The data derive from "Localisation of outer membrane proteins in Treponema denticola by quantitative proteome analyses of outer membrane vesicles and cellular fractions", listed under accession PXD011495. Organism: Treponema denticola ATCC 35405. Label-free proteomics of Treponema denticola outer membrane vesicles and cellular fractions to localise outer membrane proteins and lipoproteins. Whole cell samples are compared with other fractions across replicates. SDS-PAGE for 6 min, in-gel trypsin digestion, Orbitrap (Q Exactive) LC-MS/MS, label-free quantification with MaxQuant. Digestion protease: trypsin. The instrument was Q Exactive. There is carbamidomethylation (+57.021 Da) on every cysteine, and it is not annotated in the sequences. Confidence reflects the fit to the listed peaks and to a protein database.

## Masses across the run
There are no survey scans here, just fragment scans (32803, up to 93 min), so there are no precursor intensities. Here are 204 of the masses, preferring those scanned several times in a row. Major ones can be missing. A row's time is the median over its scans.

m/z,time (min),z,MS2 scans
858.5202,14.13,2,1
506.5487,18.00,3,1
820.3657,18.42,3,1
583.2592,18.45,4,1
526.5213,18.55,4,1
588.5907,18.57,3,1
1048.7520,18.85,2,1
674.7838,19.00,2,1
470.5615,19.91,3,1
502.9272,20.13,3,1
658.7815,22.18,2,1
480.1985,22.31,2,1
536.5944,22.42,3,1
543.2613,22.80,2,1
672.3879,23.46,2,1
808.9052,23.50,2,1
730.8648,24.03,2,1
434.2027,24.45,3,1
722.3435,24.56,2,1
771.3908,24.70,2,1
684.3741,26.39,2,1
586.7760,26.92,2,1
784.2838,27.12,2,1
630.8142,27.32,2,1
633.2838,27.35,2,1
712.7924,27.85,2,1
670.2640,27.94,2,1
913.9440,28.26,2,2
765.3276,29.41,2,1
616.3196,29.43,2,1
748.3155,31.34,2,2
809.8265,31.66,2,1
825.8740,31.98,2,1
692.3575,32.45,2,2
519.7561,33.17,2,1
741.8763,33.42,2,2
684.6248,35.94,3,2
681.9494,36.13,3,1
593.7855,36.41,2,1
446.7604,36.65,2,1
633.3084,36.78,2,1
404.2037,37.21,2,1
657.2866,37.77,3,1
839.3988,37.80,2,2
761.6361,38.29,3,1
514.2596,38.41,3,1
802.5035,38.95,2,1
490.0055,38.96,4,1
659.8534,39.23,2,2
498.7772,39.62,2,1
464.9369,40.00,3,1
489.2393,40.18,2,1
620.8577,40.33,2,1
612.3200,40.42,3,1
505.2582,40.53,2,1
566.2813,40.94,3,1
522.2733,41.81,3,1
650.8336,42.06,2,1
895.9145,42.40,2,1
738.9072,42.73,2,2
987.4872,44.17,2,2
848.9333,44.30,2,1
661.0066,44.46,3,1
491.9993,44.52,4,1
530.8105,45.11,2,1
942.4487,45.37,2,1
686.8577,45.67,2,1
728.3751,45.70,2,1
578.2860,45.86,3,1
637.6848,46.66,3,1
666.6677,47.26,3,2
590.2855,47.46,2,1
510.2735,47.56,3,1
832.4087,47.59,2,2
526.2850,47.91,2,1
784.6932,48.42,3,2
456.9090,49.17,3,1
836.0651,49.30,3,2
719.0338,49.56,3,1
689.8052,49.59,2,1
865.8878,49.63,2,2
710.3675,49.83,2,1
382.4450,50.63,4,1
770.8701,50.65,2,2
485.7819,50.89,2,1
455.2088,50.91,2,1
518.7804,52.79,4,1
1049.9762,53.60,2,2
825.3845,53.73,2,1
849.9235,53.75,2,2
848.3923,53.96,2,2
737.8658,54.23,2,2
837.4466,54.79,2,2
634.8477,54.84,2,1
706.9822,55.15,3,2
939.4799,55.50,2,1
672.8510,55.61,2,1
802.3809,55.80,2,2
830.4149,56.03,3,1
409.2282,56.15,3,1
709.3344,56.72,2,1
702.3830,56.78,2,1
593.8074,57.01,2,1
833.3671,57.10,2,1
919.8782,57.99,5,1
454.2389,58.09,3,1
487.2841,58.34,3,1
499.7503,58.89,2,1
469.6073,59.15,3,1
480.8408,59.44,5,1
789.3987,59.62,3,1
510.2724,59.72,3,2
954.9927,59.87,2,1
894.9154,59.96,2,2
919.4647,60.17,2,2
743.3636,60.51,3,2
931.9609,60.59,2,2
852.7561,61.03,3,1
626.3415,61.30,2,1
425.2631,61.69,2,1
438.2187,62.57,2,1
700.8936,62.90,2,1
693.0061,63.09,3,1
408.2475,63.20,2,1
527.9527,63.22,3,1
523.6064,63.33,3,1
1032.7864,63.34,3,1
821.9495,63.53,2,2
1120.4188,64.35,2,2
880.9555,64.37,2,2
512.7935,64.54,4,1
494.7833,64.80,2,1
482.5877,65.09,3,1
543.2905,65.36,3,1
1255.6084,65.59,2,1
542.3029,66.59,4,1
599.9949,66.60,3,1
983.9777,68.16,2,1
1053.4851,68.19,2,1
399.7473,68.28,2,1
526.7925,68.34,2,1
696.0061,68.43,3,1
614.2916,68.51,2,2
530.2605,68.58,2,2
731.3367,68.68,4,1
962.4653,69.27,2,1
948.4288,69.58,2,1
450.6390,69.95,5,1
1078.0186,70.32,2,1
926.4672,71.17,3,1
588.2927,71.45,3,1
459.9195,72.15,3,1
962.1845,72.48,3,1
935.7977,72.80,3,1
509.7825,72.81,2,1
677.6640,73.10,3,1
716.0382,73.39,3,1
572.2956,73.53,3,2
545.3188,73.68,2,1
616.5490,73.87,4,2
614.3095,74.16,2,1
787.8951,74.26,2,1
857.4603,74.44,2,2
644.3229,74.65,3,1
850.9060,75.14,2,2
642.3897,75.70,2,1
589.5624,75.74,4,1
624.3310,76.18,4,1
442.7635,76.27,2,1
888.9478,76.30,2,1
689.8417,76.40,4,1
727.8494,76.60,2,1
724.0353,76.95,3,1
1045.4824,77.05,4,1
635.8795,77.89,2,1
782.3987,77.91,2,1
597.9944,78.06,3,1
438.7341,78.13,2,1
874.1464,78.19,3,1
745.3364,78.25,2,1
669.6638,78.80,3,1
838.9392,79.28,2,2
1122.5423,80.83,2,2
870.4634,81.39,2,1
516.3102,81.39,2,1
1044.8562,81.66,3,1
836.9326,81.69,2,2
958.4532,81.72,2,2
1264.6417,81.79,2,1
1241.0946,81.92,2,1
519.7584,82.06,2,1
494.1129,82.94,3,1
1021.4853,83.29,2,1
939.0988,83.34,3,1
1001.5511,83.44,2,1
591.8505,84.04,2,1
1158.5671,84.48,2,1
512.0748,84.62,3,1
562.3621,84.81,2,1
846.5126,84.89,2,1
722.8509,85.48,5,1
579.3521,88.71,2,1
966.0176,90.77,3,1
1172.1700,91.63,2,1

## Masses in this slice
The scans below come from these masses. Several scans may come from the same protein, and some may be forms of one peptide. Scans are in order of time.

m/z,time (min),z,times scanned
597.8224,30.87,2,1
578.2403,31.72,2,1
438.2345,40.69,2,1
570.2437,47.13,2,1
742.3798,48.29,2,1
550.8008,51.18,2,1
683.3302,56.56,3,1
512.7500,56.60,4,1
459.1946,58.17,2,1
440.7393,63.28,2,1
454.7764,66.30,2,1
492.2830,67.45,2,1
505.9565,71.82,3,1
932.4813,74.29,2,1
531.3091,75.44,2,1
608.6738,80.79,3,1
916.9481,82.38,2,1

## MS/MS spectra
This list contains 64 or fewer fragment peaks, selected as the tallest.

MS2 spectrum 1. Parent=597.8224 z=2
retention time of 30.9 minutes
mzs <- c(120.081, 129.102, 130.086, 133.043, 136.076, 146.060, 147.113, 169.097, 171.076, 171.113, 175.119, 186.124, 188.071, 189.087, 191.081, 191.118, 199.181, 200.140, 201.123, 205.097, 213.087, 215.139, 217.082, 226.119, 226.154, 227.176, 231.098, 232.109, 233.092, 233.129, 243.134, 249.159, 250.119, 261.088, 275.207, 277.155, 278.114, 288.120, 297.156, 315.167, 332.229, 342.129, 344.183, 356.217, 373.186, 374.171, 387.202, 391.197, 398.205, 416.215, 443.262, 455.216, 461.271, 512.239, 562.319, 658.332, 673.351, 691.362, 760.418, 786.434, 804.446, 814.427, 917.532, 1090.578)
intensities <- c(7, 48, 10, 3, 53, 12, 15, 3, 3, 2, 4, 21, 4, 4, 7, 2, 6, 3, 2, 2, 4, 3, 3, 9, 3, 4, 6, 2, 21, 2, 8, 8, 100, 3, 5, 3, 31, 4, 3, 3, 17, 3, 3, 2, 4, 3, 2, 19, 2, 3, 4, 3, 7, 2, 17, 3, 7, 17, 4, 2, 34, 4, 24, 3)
Peak annotations:
m/z 147.113: y1
m/z 275.207: y2
m/z 332.229: y3
m/z 461.271: y4
m/z 562.319: y5
m/z 691.362: y6
m/z 804.446: y7
m/z 917.532: y8
m/z 278.114: b2
m/z 391.197: b3
m/z 129.102: y1-H2O
m/z 130.086: y1-NH3
m/z 443.262: y4-H2O
m/z 673.351: y6-H2O
m/z 786.434: y7-H2O
m/z 261.088: b2-NH3
m/z 373.186: b3-H2O
m/z 374.171: b3-NH3
m/z 250.119: a2
m/z 186.124: int. GK
m/z 199.181: int. II-CO
m/z 213.087: int. ET-H2O
m/z 215.139: int. IE-CO
m/z 227.176: int. II
m/z 231.098: int. ET
m/z 243.134: int. IE
m/z 249.159: int. YI-CO
m/z 277.155: int. YI
m/z 288.120: int. TEG
m/z 297.156: int. EGK-H2O
m/z 315.167: int. EGK
m/z 344.183: int. IET
m/z 356.217: int. IIE
m/z 416.215: int. TEGK
m/z 136.076: Y immonium
Best candidate: NYIIETEGKK
Confidence in the match: high
From: IPT/TIG domain-containing protein (TDE_1984, Q73L81)

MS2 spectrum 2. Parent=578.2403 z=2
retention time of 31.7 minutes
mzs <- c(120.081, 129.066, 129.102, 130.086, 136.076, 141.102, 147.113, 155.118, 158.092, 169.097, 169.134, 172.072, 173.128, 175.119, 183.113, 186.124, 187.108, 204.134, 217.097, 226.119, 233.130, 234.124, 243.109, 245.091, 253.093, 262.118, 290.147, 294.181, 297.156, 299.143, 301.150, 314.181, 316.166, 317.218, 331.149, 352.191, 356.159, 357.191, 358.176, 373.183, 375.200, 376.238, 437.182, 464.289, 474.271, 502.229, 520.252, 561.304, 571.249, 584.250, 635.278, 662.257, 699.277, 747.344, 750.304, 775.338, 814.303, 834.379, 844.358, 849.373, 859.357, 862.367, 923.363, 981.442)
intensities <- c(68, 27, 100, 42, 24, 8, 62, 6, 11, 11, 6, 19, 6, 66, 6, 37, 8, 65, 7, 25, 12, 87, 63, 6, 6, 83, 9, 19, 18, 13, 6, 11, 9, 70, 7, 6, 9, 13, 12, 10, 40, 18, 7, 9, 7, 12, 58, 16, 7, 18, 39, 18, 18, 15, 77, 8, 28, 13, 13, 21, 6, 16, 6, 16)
Peak annotations:
m/z 175.119: y1
m/z 290.147: y2
m/z 437.182: y3
m/z 584.250: y4
m/z 699.277: y5
m/z 814.303: y6
m/z 129.066: b2
m/z 243.109: b3
m/z 158.092: y1-NH3
m/z 373.183: y3-CH4SO
m/z 520.252: y4-CH4SO
m/z 635.278: y5-CH4SO
m/z 750.304: y6-CH4SO
m/z 849.373: y7-CH4SO
m/z 120.081: F immonium
Best candidate: AGNVDDFM(ox)DR
Confidence in the match: high
From: AAA-ATPase-like domain-containing protein (TDE_0406, Q73QN7)

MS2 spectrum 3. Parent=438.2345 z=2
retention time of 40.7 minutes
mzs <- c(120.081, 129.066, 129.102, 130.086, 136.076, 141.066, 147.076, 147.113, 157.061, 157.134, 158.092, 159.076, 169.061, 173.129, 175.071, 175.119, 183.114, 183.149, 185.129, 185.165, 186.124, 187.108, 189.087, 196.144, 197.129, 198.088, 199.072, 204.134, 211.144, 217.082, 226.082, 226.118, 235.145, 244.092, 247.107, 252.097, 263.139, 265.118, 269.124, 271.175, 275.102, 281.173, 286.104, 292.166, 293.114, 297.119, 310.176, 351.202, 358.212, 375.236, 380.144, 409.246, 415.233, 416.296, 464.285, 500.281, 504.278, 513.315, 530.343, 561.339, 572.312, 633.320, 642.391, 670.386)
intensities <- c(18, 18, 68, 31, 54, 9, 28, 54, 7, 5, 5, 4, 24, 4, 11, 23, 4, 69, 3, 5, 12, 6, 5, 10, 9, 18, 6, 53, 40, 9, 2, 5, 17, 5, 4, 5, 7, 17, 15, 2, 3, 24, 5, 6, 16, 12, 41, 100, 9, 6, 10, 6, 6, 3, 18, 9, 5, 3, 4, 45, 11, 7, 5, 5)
Peak annotations:
m/z 147.113: y1
m/z 204.134: y2
m/z 351.202: y3
m/z 464.285: y4
m/z 561.339: y5
m/z 281.173: y5 2+
m/z 244.092: b3
m/z 129.102: y1-H2O
m/z 130.086: y1-NH3
m/z 186.124: y2-H2O
m/z 187.108: y2-NH3
m/z 169.061: b2-H2O
m/z 226.082: b3-H2O
m/z 297.119: b4-H2O
m/z 159.076: a2
m/z 226.118: int. GAP
m/z 358.212: int. PIF
m/z 415.233: int. PIFG
m/z 120.081: F immonium
Best candidate: EGGAPIFGK
Confidence in the match: high
From: IPT/TIG domain-containing protein (TDE_1984, Q73L81)

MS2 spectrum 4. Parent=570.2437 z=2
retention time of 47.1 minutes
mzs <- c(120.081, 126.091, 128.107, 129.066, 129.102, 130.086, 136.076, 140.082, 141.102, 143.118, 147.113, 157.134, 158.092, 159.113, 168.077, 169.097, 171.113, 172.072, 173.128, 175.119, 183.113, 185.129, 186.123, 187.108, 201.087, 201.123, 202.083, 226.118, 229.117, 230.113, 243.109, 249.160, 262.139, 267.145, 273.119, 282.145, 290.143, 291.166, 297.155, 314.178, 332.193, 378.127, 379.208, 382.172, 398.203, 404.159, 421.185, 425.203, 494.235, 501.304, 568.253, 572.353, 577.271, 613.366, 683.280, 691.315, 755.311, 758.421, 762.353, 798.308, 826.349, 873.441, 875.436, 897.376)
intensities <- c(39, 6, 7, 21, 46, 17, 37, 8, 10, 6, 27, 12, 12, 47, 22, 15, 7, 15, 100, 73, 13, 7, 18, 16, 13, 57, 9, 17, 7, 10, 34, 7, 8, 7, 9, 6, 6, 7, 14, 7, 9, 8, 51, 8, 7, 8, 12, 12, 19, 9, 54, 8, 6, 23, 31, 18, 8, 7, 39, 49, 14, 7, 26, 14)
Relative to scan 2, this peptide measures about 15.99 Da lighter. The peaks in common include scan 2's b2, b3, y1 and y2. Shifted by that mass: scan 2's y3 to 421.185, y4 to 568.253, y5 to 683.280, y6 to 798.308.
Peak annotations:
m/z 175.119: y1
m/z 290.143: y2
m/z 421.185: y3
m/z 568.253: y4
m/z 683.280: y5
m/z 798.308: y6
m/z 897.376: y7
m/z 129.066: b2
m/z 243.109: b3
m/z 158.092: y1-NH3
m/z 273.119: y2-NH3
m/z 404.159: y3-NH3
m/z 378.127: int. DDF
m/z 120.081: F immonium
Best candidate: AGNVDDFMDR
Confidence in the match: high
From: AAA-ATPase-like domain-containing protein (TDE_0406, Q73QN7)

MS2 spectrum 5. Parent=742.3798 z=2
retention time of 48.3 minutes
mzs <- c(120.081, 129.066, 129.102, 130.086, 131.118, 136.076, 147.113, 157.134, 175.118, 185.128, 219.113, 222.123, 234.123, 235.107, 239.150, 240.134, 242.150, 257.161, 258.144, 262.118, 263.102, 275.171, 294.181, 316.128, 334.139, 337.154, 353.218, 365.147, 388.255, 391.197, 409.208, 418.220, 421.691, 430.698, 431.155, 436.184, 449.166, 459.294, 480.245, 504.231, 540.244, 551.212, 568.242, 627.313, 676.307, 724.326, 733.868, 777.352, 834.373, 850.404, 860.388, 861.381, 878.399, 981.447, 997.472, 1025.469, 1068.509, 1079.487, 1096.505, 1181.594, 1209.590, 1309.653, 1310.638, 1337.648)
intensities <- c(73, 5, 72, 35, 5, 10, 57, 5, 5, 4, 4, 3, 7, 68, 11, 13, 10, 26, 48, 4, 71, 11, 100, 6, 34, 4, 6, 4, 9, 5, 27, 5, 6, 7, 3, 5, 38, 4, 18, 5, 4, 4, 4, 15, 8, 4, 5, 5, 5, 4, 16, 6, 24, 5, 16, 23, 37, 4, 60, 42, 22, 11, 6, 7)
Peak annotations:
m/z 147.113: y1
m/z 275.171: y2
m/z 388.255: y3
m/z 459.294: y4
m/z 262.118: b2
m/z 418.220: b3
m/z 676.307: b5
m/z 777.352: b6
m/z 878.399: b7
m/z 1025.469: b8
m/z 1096.505: b9
m/z 1209.590: b10
m/z 1337.648: b11
m/z 129.102: y1-H2O
m/z 130.086: y1-NH3
m/z 257.161: y2-H2O
m/z 258.144: y2-NH3
m/z 860.388: b7-H2O
m/z 861.381: b7-NH3
m/z 430.698: b7-H2O 2+
m/z 504.231: b8-H2O 2+
m/z 1079.487: b9-NH3
m/z 540.244: b9-NH3 2+
m/z 234.123: a2
m/z 850.404: a7
m/z 997.472: a8
m/z 1068.509: a9
m/z 1181.594: a10
m/z 1309.653: a11
m/z 733.868: prec-NH3 2+
m/z 120.081: F immonium
Best candidate: NFREETTFALQK
Confidence in the match: high
From: IPT/TIG domain-containing protein (TDE_1984, Q73L81)

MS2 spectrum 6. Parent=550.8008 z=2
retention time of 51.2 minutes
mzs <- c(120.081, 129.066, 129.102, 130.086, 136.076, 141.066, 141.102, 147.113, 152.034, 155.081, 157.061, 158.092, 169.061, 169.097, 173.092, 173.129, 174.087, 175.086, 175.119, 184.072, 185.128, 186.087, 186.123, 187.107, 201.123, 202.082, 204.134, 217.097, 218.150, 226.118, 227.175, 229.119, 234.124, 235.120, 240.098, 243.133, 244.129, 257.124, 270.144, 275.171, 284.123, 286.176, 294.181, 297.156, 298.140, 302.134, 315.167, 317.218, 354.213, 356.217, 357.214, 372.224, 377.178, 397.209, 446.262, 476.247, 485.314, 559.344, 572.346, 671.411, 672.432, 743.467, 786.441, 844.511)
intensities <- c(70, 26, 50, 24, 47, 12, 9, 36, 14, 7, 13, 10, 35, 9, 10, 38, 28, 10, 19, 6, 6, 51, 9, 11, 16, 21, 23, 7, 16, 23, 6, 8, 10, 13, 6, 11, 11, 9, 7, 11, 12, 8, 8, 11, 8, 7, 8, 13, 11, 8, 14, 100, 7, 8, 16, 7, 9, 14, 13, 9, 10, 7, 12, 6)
Peak annotations:
m/z 147.113: y1
m/z 204.134: y2
m/z 275.171: y3
m/z 372.224: y4
m/z 485.314: y5
m/z 572.346: y6
m/z 671.411: y7
m/z 786.441: y8
m/z 202.082: b2
m/z 315.167: b3
m/z 129.102: y1-H2O
m/z 130.086: y1-NH3
m/z 186.123: y2-H2O
m/z 187.107: y2-NH3
m/z 354.213: y4-H2O
m/z 184.072: b2-H2O
m/z 297.156: b3-H2O
m/z 298.140: b3-NH3
m/z 174.087: a2
m/z 226.118: int. PAG
m/z 284.123: int. DVS-H2O
m/z 302.134: int. DVS
Best candidate: NSLDVSLPAGK
Confidence in the match: high
From: IPT/TIG domain-containing protein (TDE_1984, Q73L81)
Further peaks fit a co-eluting peptide: GQATALIEVAK (2+), giving b2 186.087, y2 218.150, b3 257.124, y3 317.218, y4 446.262, y5 559.344, y6 672.432, y7 743.467, y8 844.511

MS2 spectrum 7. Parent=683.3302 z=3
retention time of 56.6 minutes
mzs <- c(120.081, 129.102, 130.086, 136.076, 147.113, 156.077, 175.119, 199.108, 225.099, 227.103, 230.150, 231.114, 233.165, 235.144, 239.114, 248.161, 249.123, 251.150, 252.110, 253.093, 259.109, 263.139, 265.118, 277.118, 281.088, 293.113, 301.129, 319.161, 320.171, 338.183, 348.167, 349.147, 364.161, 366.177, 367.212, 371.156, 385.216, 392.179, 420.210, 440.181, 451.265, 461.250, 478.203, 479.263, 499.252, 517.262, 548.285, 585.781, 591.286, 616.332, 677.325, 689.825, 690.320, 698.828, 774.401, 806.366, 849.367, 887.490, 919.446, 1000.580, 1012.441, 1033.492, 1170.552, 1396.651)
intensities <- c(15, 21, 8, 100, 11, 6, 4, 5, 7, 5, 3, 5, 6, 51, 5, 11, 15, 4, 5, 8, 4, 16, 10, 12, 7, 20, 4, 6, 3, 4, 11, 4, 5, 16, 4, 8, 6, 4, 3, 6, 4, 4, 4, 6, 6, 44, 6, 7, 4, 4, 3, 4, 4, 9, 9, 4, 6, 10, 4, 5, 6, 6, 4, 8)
Peak annotations:
m/z 147.113: y1
m/z 248.161: y2
m/z 385.216: y3
m/z 548.285: y4
m/z 677.325: y5
m/z 806.366: y6
m/z 919.446: y7
m/z 1033.492: y8
m/z 1170.552: y9
m/z 585.781: y9 2+
m/z 1396.651: y11
m/z 698.828: y11 2+
m/z 263.139: b2
m/z 392.179: b3
m/z 129.102: y1-H2O
m/z 130.086: y1-NH3
m/z 230.150: y2-H2O
m/z 367.212: y3-H2O
m/z 689.825: y11-H2O 2+
m/z 690.320: y11-NH3 2+
m/z 235.144: a2
m/z 199.108: int. PE-CO
m/z 227.103: int. PE
m/z 239.114: int. HT
m/z 249.123: int. EF-CO
m/z 252.110: int. HN
m/z 259.109: int. EF-H2O
m/z 265.118: int. YE-CO
m/z 277.118: int. EF
m/z 293.113: int. YE
m/z 301.129: int. YH
m/z 364.161: int. PEH
m/z 440.181: int. YEF
m/z 478.203: int. PEHN
m/z 591.286: int. PEHNL
m/z 120.081: F immonium
m/z 136.076: Y immonium
Best candidate: VYEFLPEHNLEEYHTK
Confidence in the match: high
From: Ribosomal silencing factor RsfS (rsfS, Q73LW7)

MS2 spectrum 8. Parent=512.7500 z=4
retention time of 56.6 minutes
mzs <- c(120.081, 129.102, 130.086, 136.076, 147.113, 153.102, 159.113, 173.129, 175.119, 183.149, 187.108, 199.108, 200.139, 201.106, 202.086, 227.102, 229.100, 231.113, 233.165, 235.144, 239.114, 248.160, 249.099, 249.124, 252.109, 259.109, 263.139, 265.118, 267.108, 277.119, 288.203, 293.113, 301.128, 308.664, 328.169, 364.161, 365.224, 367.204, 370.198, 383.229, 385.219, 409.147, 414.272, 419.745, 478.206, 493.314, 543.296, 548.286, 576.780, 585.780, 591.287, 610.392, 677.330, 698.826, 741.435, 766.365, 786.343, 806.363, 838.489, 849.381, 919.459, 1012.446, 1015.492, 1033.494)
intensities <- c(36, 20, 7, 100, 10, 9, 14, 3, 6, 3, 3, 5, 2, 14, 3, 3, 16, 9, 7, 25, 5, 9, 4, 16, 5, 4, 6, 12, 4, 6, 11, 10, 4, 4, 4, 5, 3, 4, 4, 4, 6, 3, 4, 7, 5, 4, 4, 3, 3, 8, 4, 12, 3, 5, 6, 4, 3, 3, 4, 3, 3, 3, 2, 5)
The same neutral mass as scan 7, at another charge and at about the same time. Shared peaks include that scan's y3, y4, y5, y6, y7, y8, y9 2+ and y11 2+.
Peak annotations:
m/z 147.113: y1
m/z 248.160: y2
m/z 385.219: y3
m/z 548.286: y4
m/z 677.330: y5
m/z 806.363: y6
m/z 919.459: y7
m/z 1033.494: y8
m/z 585.780: y9 2+
m/z 698.826: y11 2+
m/z 263.139: b2
m/z 1015.492: b8
m/z 129.102: y1-H2O
m/z 130.086: y1-NH3
m/z 367.204: y3-H2O
m/z 576.780: y9-H2O 2+
m/z 235.144: a2
m/z 199.108: int. PE-CO
m/z 227.102: int. PE
m/z 239.114: int. HT
m/z 249.099: int. EH-H2O
m/z 249.124: int. EF-CO
m/z 252.109: int. HN
m/z 259.109: int. EF-H2O
m/z 265.118: int. YE-CO
m/z 267.108: int. EH
m/z 277.119: int. EF
m/z 293.113: int. YE
m/z 301.128: int. YH
m/z 364.161: int. PEH
m/z 478.206: int. PEHN
m/z 591.287: int. PEHNL
m/z 120.081: F immonium
m/z 136.076: Y immonium
Best candidate: VYEFLPEHNLEEYHTK
Confidence in the match: high
From: Ribosomal silencing factor RsfS (rsfS, Q73LW7)

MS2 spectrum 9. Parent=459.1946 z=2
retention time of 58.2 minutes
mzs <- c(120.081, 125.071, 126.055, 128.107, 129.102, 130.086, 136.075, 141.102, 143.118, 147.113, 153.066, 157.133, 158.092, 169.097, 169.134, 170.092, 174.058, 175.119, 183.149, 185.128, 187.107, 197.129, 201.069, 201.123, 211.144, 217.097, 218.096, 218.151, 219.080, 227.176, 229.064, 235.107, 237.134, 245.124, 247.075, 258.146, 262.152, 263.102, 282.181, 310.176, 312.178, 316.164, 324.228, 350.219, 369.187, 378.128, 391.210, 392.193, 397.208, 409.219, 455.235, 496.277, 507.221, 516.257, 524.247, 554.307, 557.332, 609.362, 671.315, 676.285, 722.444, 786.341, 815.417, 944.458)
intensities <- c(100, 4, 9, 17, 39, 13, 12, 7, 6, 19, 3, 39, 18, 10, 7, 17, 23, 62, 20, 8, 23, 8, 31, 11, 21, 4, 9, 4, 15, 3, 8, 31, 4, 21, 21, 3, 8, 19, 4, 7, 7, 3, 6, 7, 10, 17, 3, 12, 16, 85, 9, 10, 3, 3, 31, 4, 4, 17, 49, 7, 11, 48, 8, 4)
Peak annotations:
m/z 175.119: y1
m/z 262.152: y2
m/z 409.219: y3
m/z 524.247: y4
m/z 671.315: y5
m/z 786.341: y6
m/z 247.075: b2
m/z 158.092: y1-NH3
m/z 245.124: y2-NH3
m/z 391.210: y3-H2O
m/z 392.193: y3-NH3
m/z 507.221: y4-NH3
m/z 229.064: b2-H2O
m/z 219.080: a2
m/z 217.097: int. FS-H2O
m/z 235.107: int. FS
m/z 263.102: int. DF
m/z 378.128: int. DFD
m/z 120.081: F immonium
Best candidate: MDFDFSR
Confidence in the match: high
From: AAA-ATPase-like domain-containing protein (TDE_0406, Q73QN7)

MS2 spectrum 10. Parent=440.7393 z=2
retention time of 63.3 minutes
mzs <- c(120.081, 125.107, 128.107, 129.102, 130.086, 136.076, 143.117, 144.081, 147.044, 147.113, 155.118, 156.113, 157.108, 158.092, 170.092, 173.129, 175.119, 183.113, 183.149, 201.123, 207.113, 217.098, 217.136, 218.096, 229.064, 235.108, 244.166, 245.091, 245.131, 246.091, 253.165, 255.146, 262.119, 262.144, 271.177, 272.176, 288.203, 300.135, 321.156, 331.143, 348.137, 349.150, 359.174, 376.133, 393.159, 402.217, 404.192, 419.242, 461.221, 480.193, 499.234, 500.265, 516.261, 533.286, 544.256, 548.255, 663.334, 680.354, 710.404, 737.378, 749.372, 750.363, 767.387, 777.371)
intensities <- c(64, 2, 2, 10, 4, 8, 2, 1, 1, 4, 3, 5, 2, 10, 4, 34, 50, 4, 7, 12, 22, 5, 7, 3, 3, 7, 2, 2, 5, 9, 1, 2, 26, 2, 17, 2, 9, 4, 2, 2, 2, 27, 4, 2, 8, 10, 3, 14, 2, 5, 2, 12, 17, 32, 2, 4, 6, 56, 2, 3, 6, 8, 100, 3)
Peak annotations:
m/z 175.119: y1
m/z 288.203: y2
m/z 419.242: y3
m/z 533.286: y4
m/z 680.354: y5
m/z 767.387: y6
m/z 201.123: b2
m/z 157.108: y1-H2O
m/z 158.092: y1-NH3
m/z 271.177: y2-NH3
m/z 402.217: y3-NH3
m/z 516.261: y4-NH3
m/z 663.334: y5-NH3
m/z 749.372: y6-H2O
m/z 750.363: y6-NH3
m/z 183.113: b2-H2O
m/z 173.129: a2
m/z 207.113: int. SF-CO
m/z 217.098: int. SF-H2O
m/z 217.136: int. ML-CO
m/z 218.096: int. NM-CO
m/z 235.108: int. SF
m/z 245.131: int. ML
m/z 246.091: int. NM
m/z 262.119: int. FN
m/z 331.143: int. SFN-H2O
m/z 349.150: int. SFN
m/z 359.174: int. NML
m/z 393.159: int. FNM
m/z 480.193: int. SFNM
m/z 120.081: F immonium
Best candidate: ISFNMLR
Confidence in the match: high
From: IPT/TIG domain-containing protein (TDE_1984, Q73L81)

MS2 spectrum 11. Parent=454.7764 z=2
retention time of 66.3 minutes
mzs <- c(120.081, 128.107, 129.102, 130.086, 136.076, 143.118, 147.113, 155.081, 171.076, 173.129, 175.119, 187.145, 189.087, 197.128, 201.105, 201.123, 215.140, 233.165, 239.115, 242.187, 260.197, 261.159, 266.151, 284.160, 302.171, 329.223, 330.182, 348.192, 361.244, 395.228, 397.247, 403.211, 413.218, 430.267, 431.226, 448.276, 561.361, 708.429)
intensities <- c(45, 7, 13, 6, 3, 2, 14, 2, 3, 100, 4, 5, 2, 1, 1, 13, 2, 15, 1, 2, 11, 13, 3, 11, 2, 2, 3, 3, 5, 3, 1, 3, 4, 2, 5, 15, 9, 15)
Peak annotations:
m/z 147.113: y1
m/z 260.197: y2
m/z 361.244: y3
m/z 448.276: y4
m/z 561.361: y5
m/z 708.429: y6
m/z 201.123: b2
m/z 348.192: b3
m/z 129.102: y1-H2O
m/z 130.086: y1-NH3
m/z 242.187: y2-H2O
m/z 430.267: y4-H2O
m/z 330.182: b3-H2O
m/z 173.129: a2
m/z 171.076: int. ST-H2O
m/z 187.145: int. TL-CO
m/z 189.087: int. ST
m/z 197.128: int. TL-H2O
m/z 215.140: int. TL
m/z 233.165: int. LF-CO
m/z 261.159: int. LF
m/z 284.160: int. LST-H2O
m/z 302.171: int. LST
m/z 120.081: F immonium
Best candidate: SLFLSTLK
Confidence in the match: high
From: AAA-ATPase-like domain-containing protein (TDE_0406, Q73QN7)

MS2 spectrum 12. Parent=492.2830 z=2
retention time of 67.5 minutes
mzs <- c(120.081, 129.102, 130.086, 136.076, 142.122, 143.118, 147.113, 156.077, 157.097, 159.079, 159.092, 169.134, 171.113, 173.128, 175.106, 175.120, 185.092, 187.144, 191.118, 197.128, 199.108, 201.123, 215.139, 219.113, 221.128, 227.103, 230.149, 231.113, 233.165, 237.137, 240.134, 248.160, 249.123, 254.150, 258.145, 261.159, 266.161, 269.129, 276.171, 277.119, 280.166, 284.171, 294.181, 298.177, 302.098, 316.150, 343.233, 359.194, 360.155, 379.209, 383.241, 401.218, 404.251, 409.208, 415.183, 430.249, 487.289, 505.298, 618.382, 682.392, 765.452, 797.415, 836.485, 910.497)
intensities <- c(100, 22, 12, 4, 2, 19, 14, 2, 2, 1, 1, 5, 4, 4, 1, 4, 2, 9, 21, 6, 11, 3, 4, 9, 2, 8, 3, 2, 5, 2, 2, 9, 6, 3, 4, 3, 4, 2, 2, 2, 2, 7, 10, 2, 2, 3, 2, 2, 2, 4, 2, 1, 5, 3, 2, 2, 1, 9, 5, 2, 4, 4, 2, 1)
Peak annotations:
m/z 147.113: y1
m/z 248.160: y2
m/z 404.251: y4
m/z 505.298: y5
m/z 618.382: y6
m/z 765.452: y7
m/z 836.485: y8
m/z 219.113: b2
m/z 129.102: y1-H2O
m/z 130.086: y1-NH3
m/z 230.149: y2-H2O
m/z 487.289: y5-H2O
m/z 191.118: a2
m/z 157.097: int. GV
m/z 173.128: int. VT-CO
m/z 187.144: int. LT-CO
m/z 197.128: int. LT-H2O
m/z 201.123: int. VT
m/z 215.139: int. LT
m/z 233.165: int. FL-CO
m/z 240.134: int. TGV-H2O
m/z 258.145: int. TGV
m/z 261.159: int. FL
m/z 359.194: int. TGVT
m/z 120.081: F immonium
Best candidate: FAFLTGVTK
Confidence in the match: high
From: AAA-ATPase-like domain-containing protein (TDE_0406, Q73QN7)

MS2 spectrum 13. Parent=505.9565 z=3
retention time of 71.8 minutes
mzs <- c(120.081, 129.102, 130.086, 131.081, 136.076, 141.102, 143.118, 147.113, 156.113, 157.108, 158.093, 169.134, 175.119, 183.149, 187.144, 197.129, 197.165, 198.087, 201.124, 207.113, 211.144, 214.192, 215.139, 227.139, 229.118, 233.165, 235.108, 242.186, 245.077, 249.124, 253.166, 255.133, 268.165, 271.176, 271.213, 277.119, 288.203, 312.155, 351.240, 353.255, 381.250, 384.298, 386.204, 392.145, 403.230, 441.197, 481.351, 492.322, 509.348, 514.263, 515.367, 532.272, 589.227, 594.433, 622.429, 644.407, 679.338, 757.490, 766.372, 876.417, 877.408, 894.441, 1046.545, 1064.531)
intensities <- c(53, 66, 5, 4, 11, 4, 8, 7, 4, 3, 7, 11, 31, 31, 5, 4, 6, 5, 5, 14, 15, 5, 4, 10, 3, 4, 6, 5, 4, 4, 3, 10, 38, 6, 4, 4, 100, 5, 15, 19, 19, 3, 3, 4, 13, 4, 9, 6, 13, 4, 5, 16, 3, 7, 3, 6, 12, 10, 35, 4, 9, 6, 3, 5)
Peak annotations:
m/z 175.119: y1
m/z 288.203: y2
m/z 403.230: y3
m/z 532.272: y4
m/z 679.338: y5
m/z 766.372: y6
m/z 1064.531: y9
m/z 242.186: b2
m/z 509.348: b5
m/z 622.429: b6
m/z 157.108: y1-H2O
m/z 158.093: y1-NH3
m/z 271.176: y2-NH3
m/z 386.204: y3-NH3
m/z 514.263: y4-H2O
m/z 876.417: y7-H2O
m/z 877.408: y7-NH3
m/z 492.322: b5-NH3
m/z 214.192: a2
m/z 481.351: a5
m/z 594.433: a6
m/z 183.149: int. IP-CO
m/z 201.124: int. DL-CO
m/z 207.113: int. SF-CO
m/z 211.144: int. IP
m/z 229.118: int. DL
m/z 235.108: int. SF
m/z 245.077: int. ED
m/z 249.124: int. FE-CO
m/z 268.165: int. PIG
m/z 277.119: int. FE
m/z 381.250: int. IPIG
m/z 392.145: int. FED
m/z 120.081: F immonium
Best candidate: KIPIGIQSFEDLR
Confidence in the match: high
From: AAA-ATPase-like domain-containing protein (TDE_0406, Q73QN7)

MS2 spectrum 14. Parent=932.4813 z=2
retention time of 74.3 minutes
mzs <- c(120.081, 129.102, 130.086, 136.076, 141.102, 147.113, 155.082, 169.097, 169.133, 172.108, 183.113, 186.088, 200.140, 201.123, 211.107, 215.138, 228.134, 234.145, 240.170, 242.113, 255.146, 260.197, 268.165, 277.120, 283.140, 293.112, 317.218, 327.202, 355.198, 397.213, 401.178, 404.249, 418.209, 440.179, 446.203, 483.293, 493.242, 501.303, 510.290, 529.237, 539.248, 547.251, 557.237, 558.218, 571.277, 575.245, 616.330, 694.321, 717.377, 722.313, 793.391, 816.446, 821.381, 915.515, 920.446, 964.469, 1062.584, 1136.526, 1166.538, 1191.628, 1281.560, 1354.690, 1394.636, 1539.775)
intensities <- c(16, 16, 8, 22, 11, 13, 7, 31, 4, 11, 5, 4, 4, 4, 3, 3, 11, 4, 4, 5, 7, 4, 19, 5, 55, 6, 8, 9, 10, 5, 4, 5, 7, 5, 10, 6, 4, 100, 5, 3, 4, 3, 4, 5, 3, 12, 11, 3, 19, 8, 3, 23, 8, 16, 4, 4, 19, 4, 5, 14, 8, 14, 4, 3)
Peak annotations:
m/z 147.113: y1
m/z 260.197: y2
m/z 317.218: y3
m/z 404.249: y4
m/z 501.303: y5
m/z 616.330: y6
m/z 717.377: y7
m/z 816.446: y8
m/z 915.515: y9
m/z 1062.584: y10
m/z 1191.628: y11
m/z 1354.690: y12
m/z 1539.775: y14
m/z 228.134: b2
m/z 129.102: y1-H2O
m/z 130.086: y1-NH3
m/z 483.293: y5-H2O
m/z 211.107: b2-NH3
m/z 493.242: b5-NH3
m/z 200.140: a2
m/z 155.082: int. PG
m/z 183.113: int. VT-H2O
m/z 186.088: int. GQ
m/z 201.123: int. VT
m/z 242.113: int. PSG
m/z 277.120: int. EF
m/z 283.140: int. PGQ
m/z 293.112: int. YE
m/z 355.198: int. PSGL
m/z 440.179: int. YEF
m/z 446.203: int. PGQY
m/z 539.248: int. YEFV
m/z 575.245: int. PGQYE
m/z 722.313: int. PGQYEF
m/z 120.081: F immonium
m/z 136.076: Y immonium
Best candidate: INPGQYEFVVTDPSGLK
Confidence in the match: high
From: IPT/TIG domain-containing protein (TDE_1984, Q73L81)

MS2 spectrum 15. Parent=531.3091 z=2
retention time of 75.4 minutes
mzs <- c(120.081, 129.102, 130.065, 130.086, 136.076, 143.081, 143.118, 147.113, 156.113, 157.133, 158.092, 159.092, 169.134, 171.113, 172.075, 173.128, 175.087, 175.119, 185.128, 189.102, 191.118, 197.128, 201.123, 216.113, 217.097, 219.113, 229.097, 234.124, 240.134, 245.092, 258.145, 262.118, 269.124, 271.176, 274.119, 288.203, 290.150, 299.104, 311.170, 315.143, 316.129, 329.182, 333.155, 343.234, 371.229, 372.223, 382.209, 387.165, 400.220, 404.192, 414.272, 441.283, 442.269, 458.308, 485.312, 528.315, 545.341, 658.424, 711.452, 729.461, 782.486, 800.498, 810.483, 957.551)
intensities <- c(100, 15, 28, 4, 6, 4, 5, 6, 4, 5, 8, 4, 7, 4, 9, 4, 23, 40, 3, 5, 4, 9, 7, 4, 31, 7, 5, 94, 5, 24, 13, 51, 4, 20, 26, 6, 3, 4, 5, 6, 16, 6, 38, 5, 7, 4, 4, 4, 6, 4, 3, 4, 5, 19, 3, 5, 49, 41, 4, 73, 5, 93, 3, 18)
Peak annotations:
m/z 175.119: y1
m/z 288.203: y2
m/z 458.308: y4
m/z 545.341: y5
m/z 658.424: y6
m/z 729.461: y7
m/z 800.498: y8
m/z 262.118: b2
m/z 333.155: b3
m/z 404.192: b4
m/z 158.092: y1-NH3
m/z 271.176: y2-NH3
m/z 441.283: y4-NH3
m/z 528.315: y5-NH3
m/z 711.452: y7-H2O
m/z 782.486: y8-H2O
m/z 245.092: b2-NH3
m/z 315.143: b3-H2O
m/z 316.129: b3-NH3
m/z 387.165: b4-NH3
m/z 234.124: a2
m/z 143.081: int. AA
m/z 143.118: int. GI-CO
m/z 157.133: int. AL-CO
m/z 171.113: int. GI
m/z 173.128: int. LS-CO
m/z 185.128: int. AL
m/z 191.118: int. FA-CO
m/z 201.123: int. LS
m/z 219.113: int. FA
m/z 240.134: int. LSG-H2O
m/z 258.145: int. LSG
m/z 290.150: int. FAA
m/z 329.182: int. ALSG
m/z 371.229: int. LSGI
m/z 120.081: F immonium
Best candidate: NFAALSGILR
Confidence in the match: high
From: IPT/TIG domain-containing protein (TDE_1984, Q73L81)

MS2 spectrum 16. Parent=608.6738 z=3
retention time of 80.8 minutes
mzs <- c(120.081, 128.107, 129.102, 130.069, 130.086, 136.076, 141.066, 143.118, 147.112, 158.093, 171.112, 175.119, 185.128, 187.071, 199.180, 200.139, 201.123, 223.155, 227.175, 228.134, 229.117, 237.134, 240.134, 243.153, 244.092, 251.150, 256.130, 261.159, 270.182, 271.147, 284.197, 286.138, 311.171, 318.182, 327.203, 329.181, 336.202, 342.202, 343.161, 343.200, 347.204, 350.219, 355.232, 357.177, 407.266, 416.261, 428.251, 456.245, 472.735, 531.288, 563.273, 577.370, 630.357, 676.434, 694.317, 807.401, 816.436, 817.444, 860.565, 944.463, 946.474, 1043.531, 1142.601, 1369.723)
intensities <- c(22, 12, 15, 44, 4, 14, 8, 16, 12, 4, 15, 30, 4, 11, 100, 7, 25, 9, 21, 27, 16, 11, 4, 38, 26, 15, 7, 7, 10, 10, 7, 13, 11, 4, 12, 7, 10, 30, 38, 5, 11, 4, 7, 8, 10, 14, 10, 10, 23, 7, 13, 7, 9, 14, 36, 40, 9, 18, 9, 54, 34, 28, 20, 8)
Peak annotations:
m/z 175.119: y1
m/z 347.204: y3
m/z 563.273: y5
m/z 694.317: y6
m/z 807.401: y7
m/z 944.463: y8
m/z 472.735: y8 2+
m/z 1043.531: y9
m/z 1142.601: y10
m/z 1369.723: y13
m/z 227.175: b2
m/z 342.202: b3
m/z 158.093: y1-NH3
m/z 816.436: b16-H2O 2+
m/z 199.180: a2
m/z 228.134: int. LGG
m/z 270.182: int. GIV
m/z 286.138: int. DLG
m/z 327.203: int. GGIV
m/z 336.202: int. VVH
m/z 343.161: int. DLGG
m/z 350.219: int. VHL
Best candidate: LIDLGGIVVHLMSETAR
Confidence in the match: high
From: Ribosomal silencing factor RsfS (rsfS, Q73LW7)

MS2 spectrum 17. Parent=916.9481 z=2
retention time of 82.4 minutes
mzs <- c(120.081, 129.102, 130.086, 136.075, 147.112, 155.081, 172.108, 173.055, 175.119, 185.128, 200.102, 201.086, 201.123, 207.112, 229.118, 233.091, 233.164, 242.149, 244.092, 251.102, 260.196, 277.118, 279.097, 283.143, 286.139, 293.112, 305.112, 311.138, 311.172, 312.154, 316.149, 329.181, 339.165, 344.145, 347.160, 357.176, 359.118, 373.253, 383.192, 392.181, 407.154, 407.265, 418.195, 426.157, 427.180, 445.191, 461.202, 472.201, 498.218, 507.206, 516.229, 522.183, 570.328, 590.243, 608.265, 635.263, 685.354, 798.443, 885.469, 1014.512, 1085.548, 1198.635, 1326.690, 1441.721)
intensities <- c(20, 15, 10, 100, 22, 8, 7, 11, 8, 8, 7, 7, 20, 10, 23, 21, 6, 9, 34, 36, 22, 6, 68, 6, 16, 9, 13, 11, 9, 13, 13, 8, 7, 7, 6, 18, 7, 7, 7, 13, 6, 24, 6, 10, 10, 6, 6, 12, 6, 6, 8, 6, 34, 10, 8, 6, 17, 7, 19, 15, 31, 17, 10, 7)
Peak annotations:
m/z 147.112: y1
m/z 260.196: y2
m/z 407.265: y3
m/z 570.328: y4
m/z 685.354: y5
m/z 798.443: y6
m/z 885.469: y7
m/z 1014.512: y8
m/z 1085.548: y9
m/z 1198.635: y10
m/z 1326.690: y12
m/z 1441.721: y13
m/z 279.097: b2
m/z 392.181: b3
m/z 507.206: b4
m/z 635.263: b6
m/z 129.102: y1-H2O
m/z 130.086: y1-NH3
m/z 251.102: a2
m/z 173.055: int. DG
m/z 185.128: int. AL
m/z 201.086: int. AE
m/z 201.123: int. SL
m/z 229.118: int. DL
m/z 242.149: int. GAL
m/z 244.092: int. DGA
m/z 283.143: int. YF-CO
m/z 286.139: int. LDG
m/z 311.138: int. YF
m/z 316.149: int. SLD
m/z 344.145: int. DLD
m/z 357.176: int. LDGA
m/z 445.191: int. ESLD
m/z 120.081: F immonium
m/z 136.075: Y immonium
Best candidate: YDLDGALAESLDYFLK
Confidence in the match: high
From: AAA-ATPase-like domain-containing protein (TDE_0406, Q73QN7)

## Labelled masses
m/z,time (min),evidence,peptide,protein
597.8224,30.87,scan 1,NYIIETEGKK,IPT/TIG domain-containing protein (Q73L81)
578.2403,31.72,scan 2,AGNVDDFM(ox)DR,AAA-ATPase-like domain-containing protein (Q73QN7)
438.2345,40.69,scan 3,EGGAPIFGK,IPT/TIG domain-containing protein (Q73L81)
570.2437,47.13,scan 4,AGNVDDFMDR,AAA-ATPase-like domain-containing protein (Q73QN7)
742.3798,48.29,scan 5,NFREETTFALQK,IPT/TIG domain-containing protein (Q73L81)
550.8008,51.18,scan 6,NSLDVSLPAGK,IPT/TIG domain-containing protein (Q73L81)
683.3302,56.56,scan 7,VYEFLPEHNLEEYHTK,rsfS
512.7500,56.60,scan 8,VYEFLPEHNLEEYHTK,rsfS
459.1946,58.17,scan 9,MDFDFSR,AAA-ATPase-like domain-containing protein (Q73QN7)
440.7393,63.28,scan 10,ISFNMLR,IPT/TIG domain-containing protein (Q73L81)
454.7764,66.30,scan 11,SLFLSTLK,AAA-ATPase-like domain-containing protein (Q73QN7)
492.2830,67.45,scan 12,FAFLTGVTK,AAA-ATPase-like domain-containing protein (Q73QN7)
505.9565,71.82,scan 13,KIPIGIQSFEDLR,AAA-ATPase-like domain-containing protein (Q73QN7)
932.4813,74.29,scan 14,INPGQYEFVVTDPSGLK,IPT/TIG domain-containing protein (Q73L81)
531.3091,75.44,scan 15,NFAALSGILR,IPT/TIG domain-containing protein (Q73L81)
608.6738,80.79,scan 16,LIDLGGIVVHLMSETAR,rsfS
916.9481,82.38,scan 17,YDLDGALAESLDYFLK,AAA-ATPase-like domain-containing protein (Q73QN7)

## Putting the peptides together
- Scans 1, 3, 5, 6, 10, 14 and 15: 7 peptides of IPT/TIG domain-containing protein (TDE_1984, Q73L81). These scans cover residues 45-54, 96-106, 163-183, 196-219 and 259-268 of its 403 residues.
- Scans 2, 4, 9, 11, 12, 13 and 17: 6 peptides of AAA-ATPase-like domain-containing protein (TDE_0406, Q73QN7). These scans cover residues 1-20, 54-61, 107-122, 201-209 and 411-420 of its 539 residues.
- Scans 7, 8 and 16: 2 peptides of Ribosomal silencing factor RsfS (rsfS, Q73LW7). These scans cover residues 59-74 and 85-101 of its 119 residues.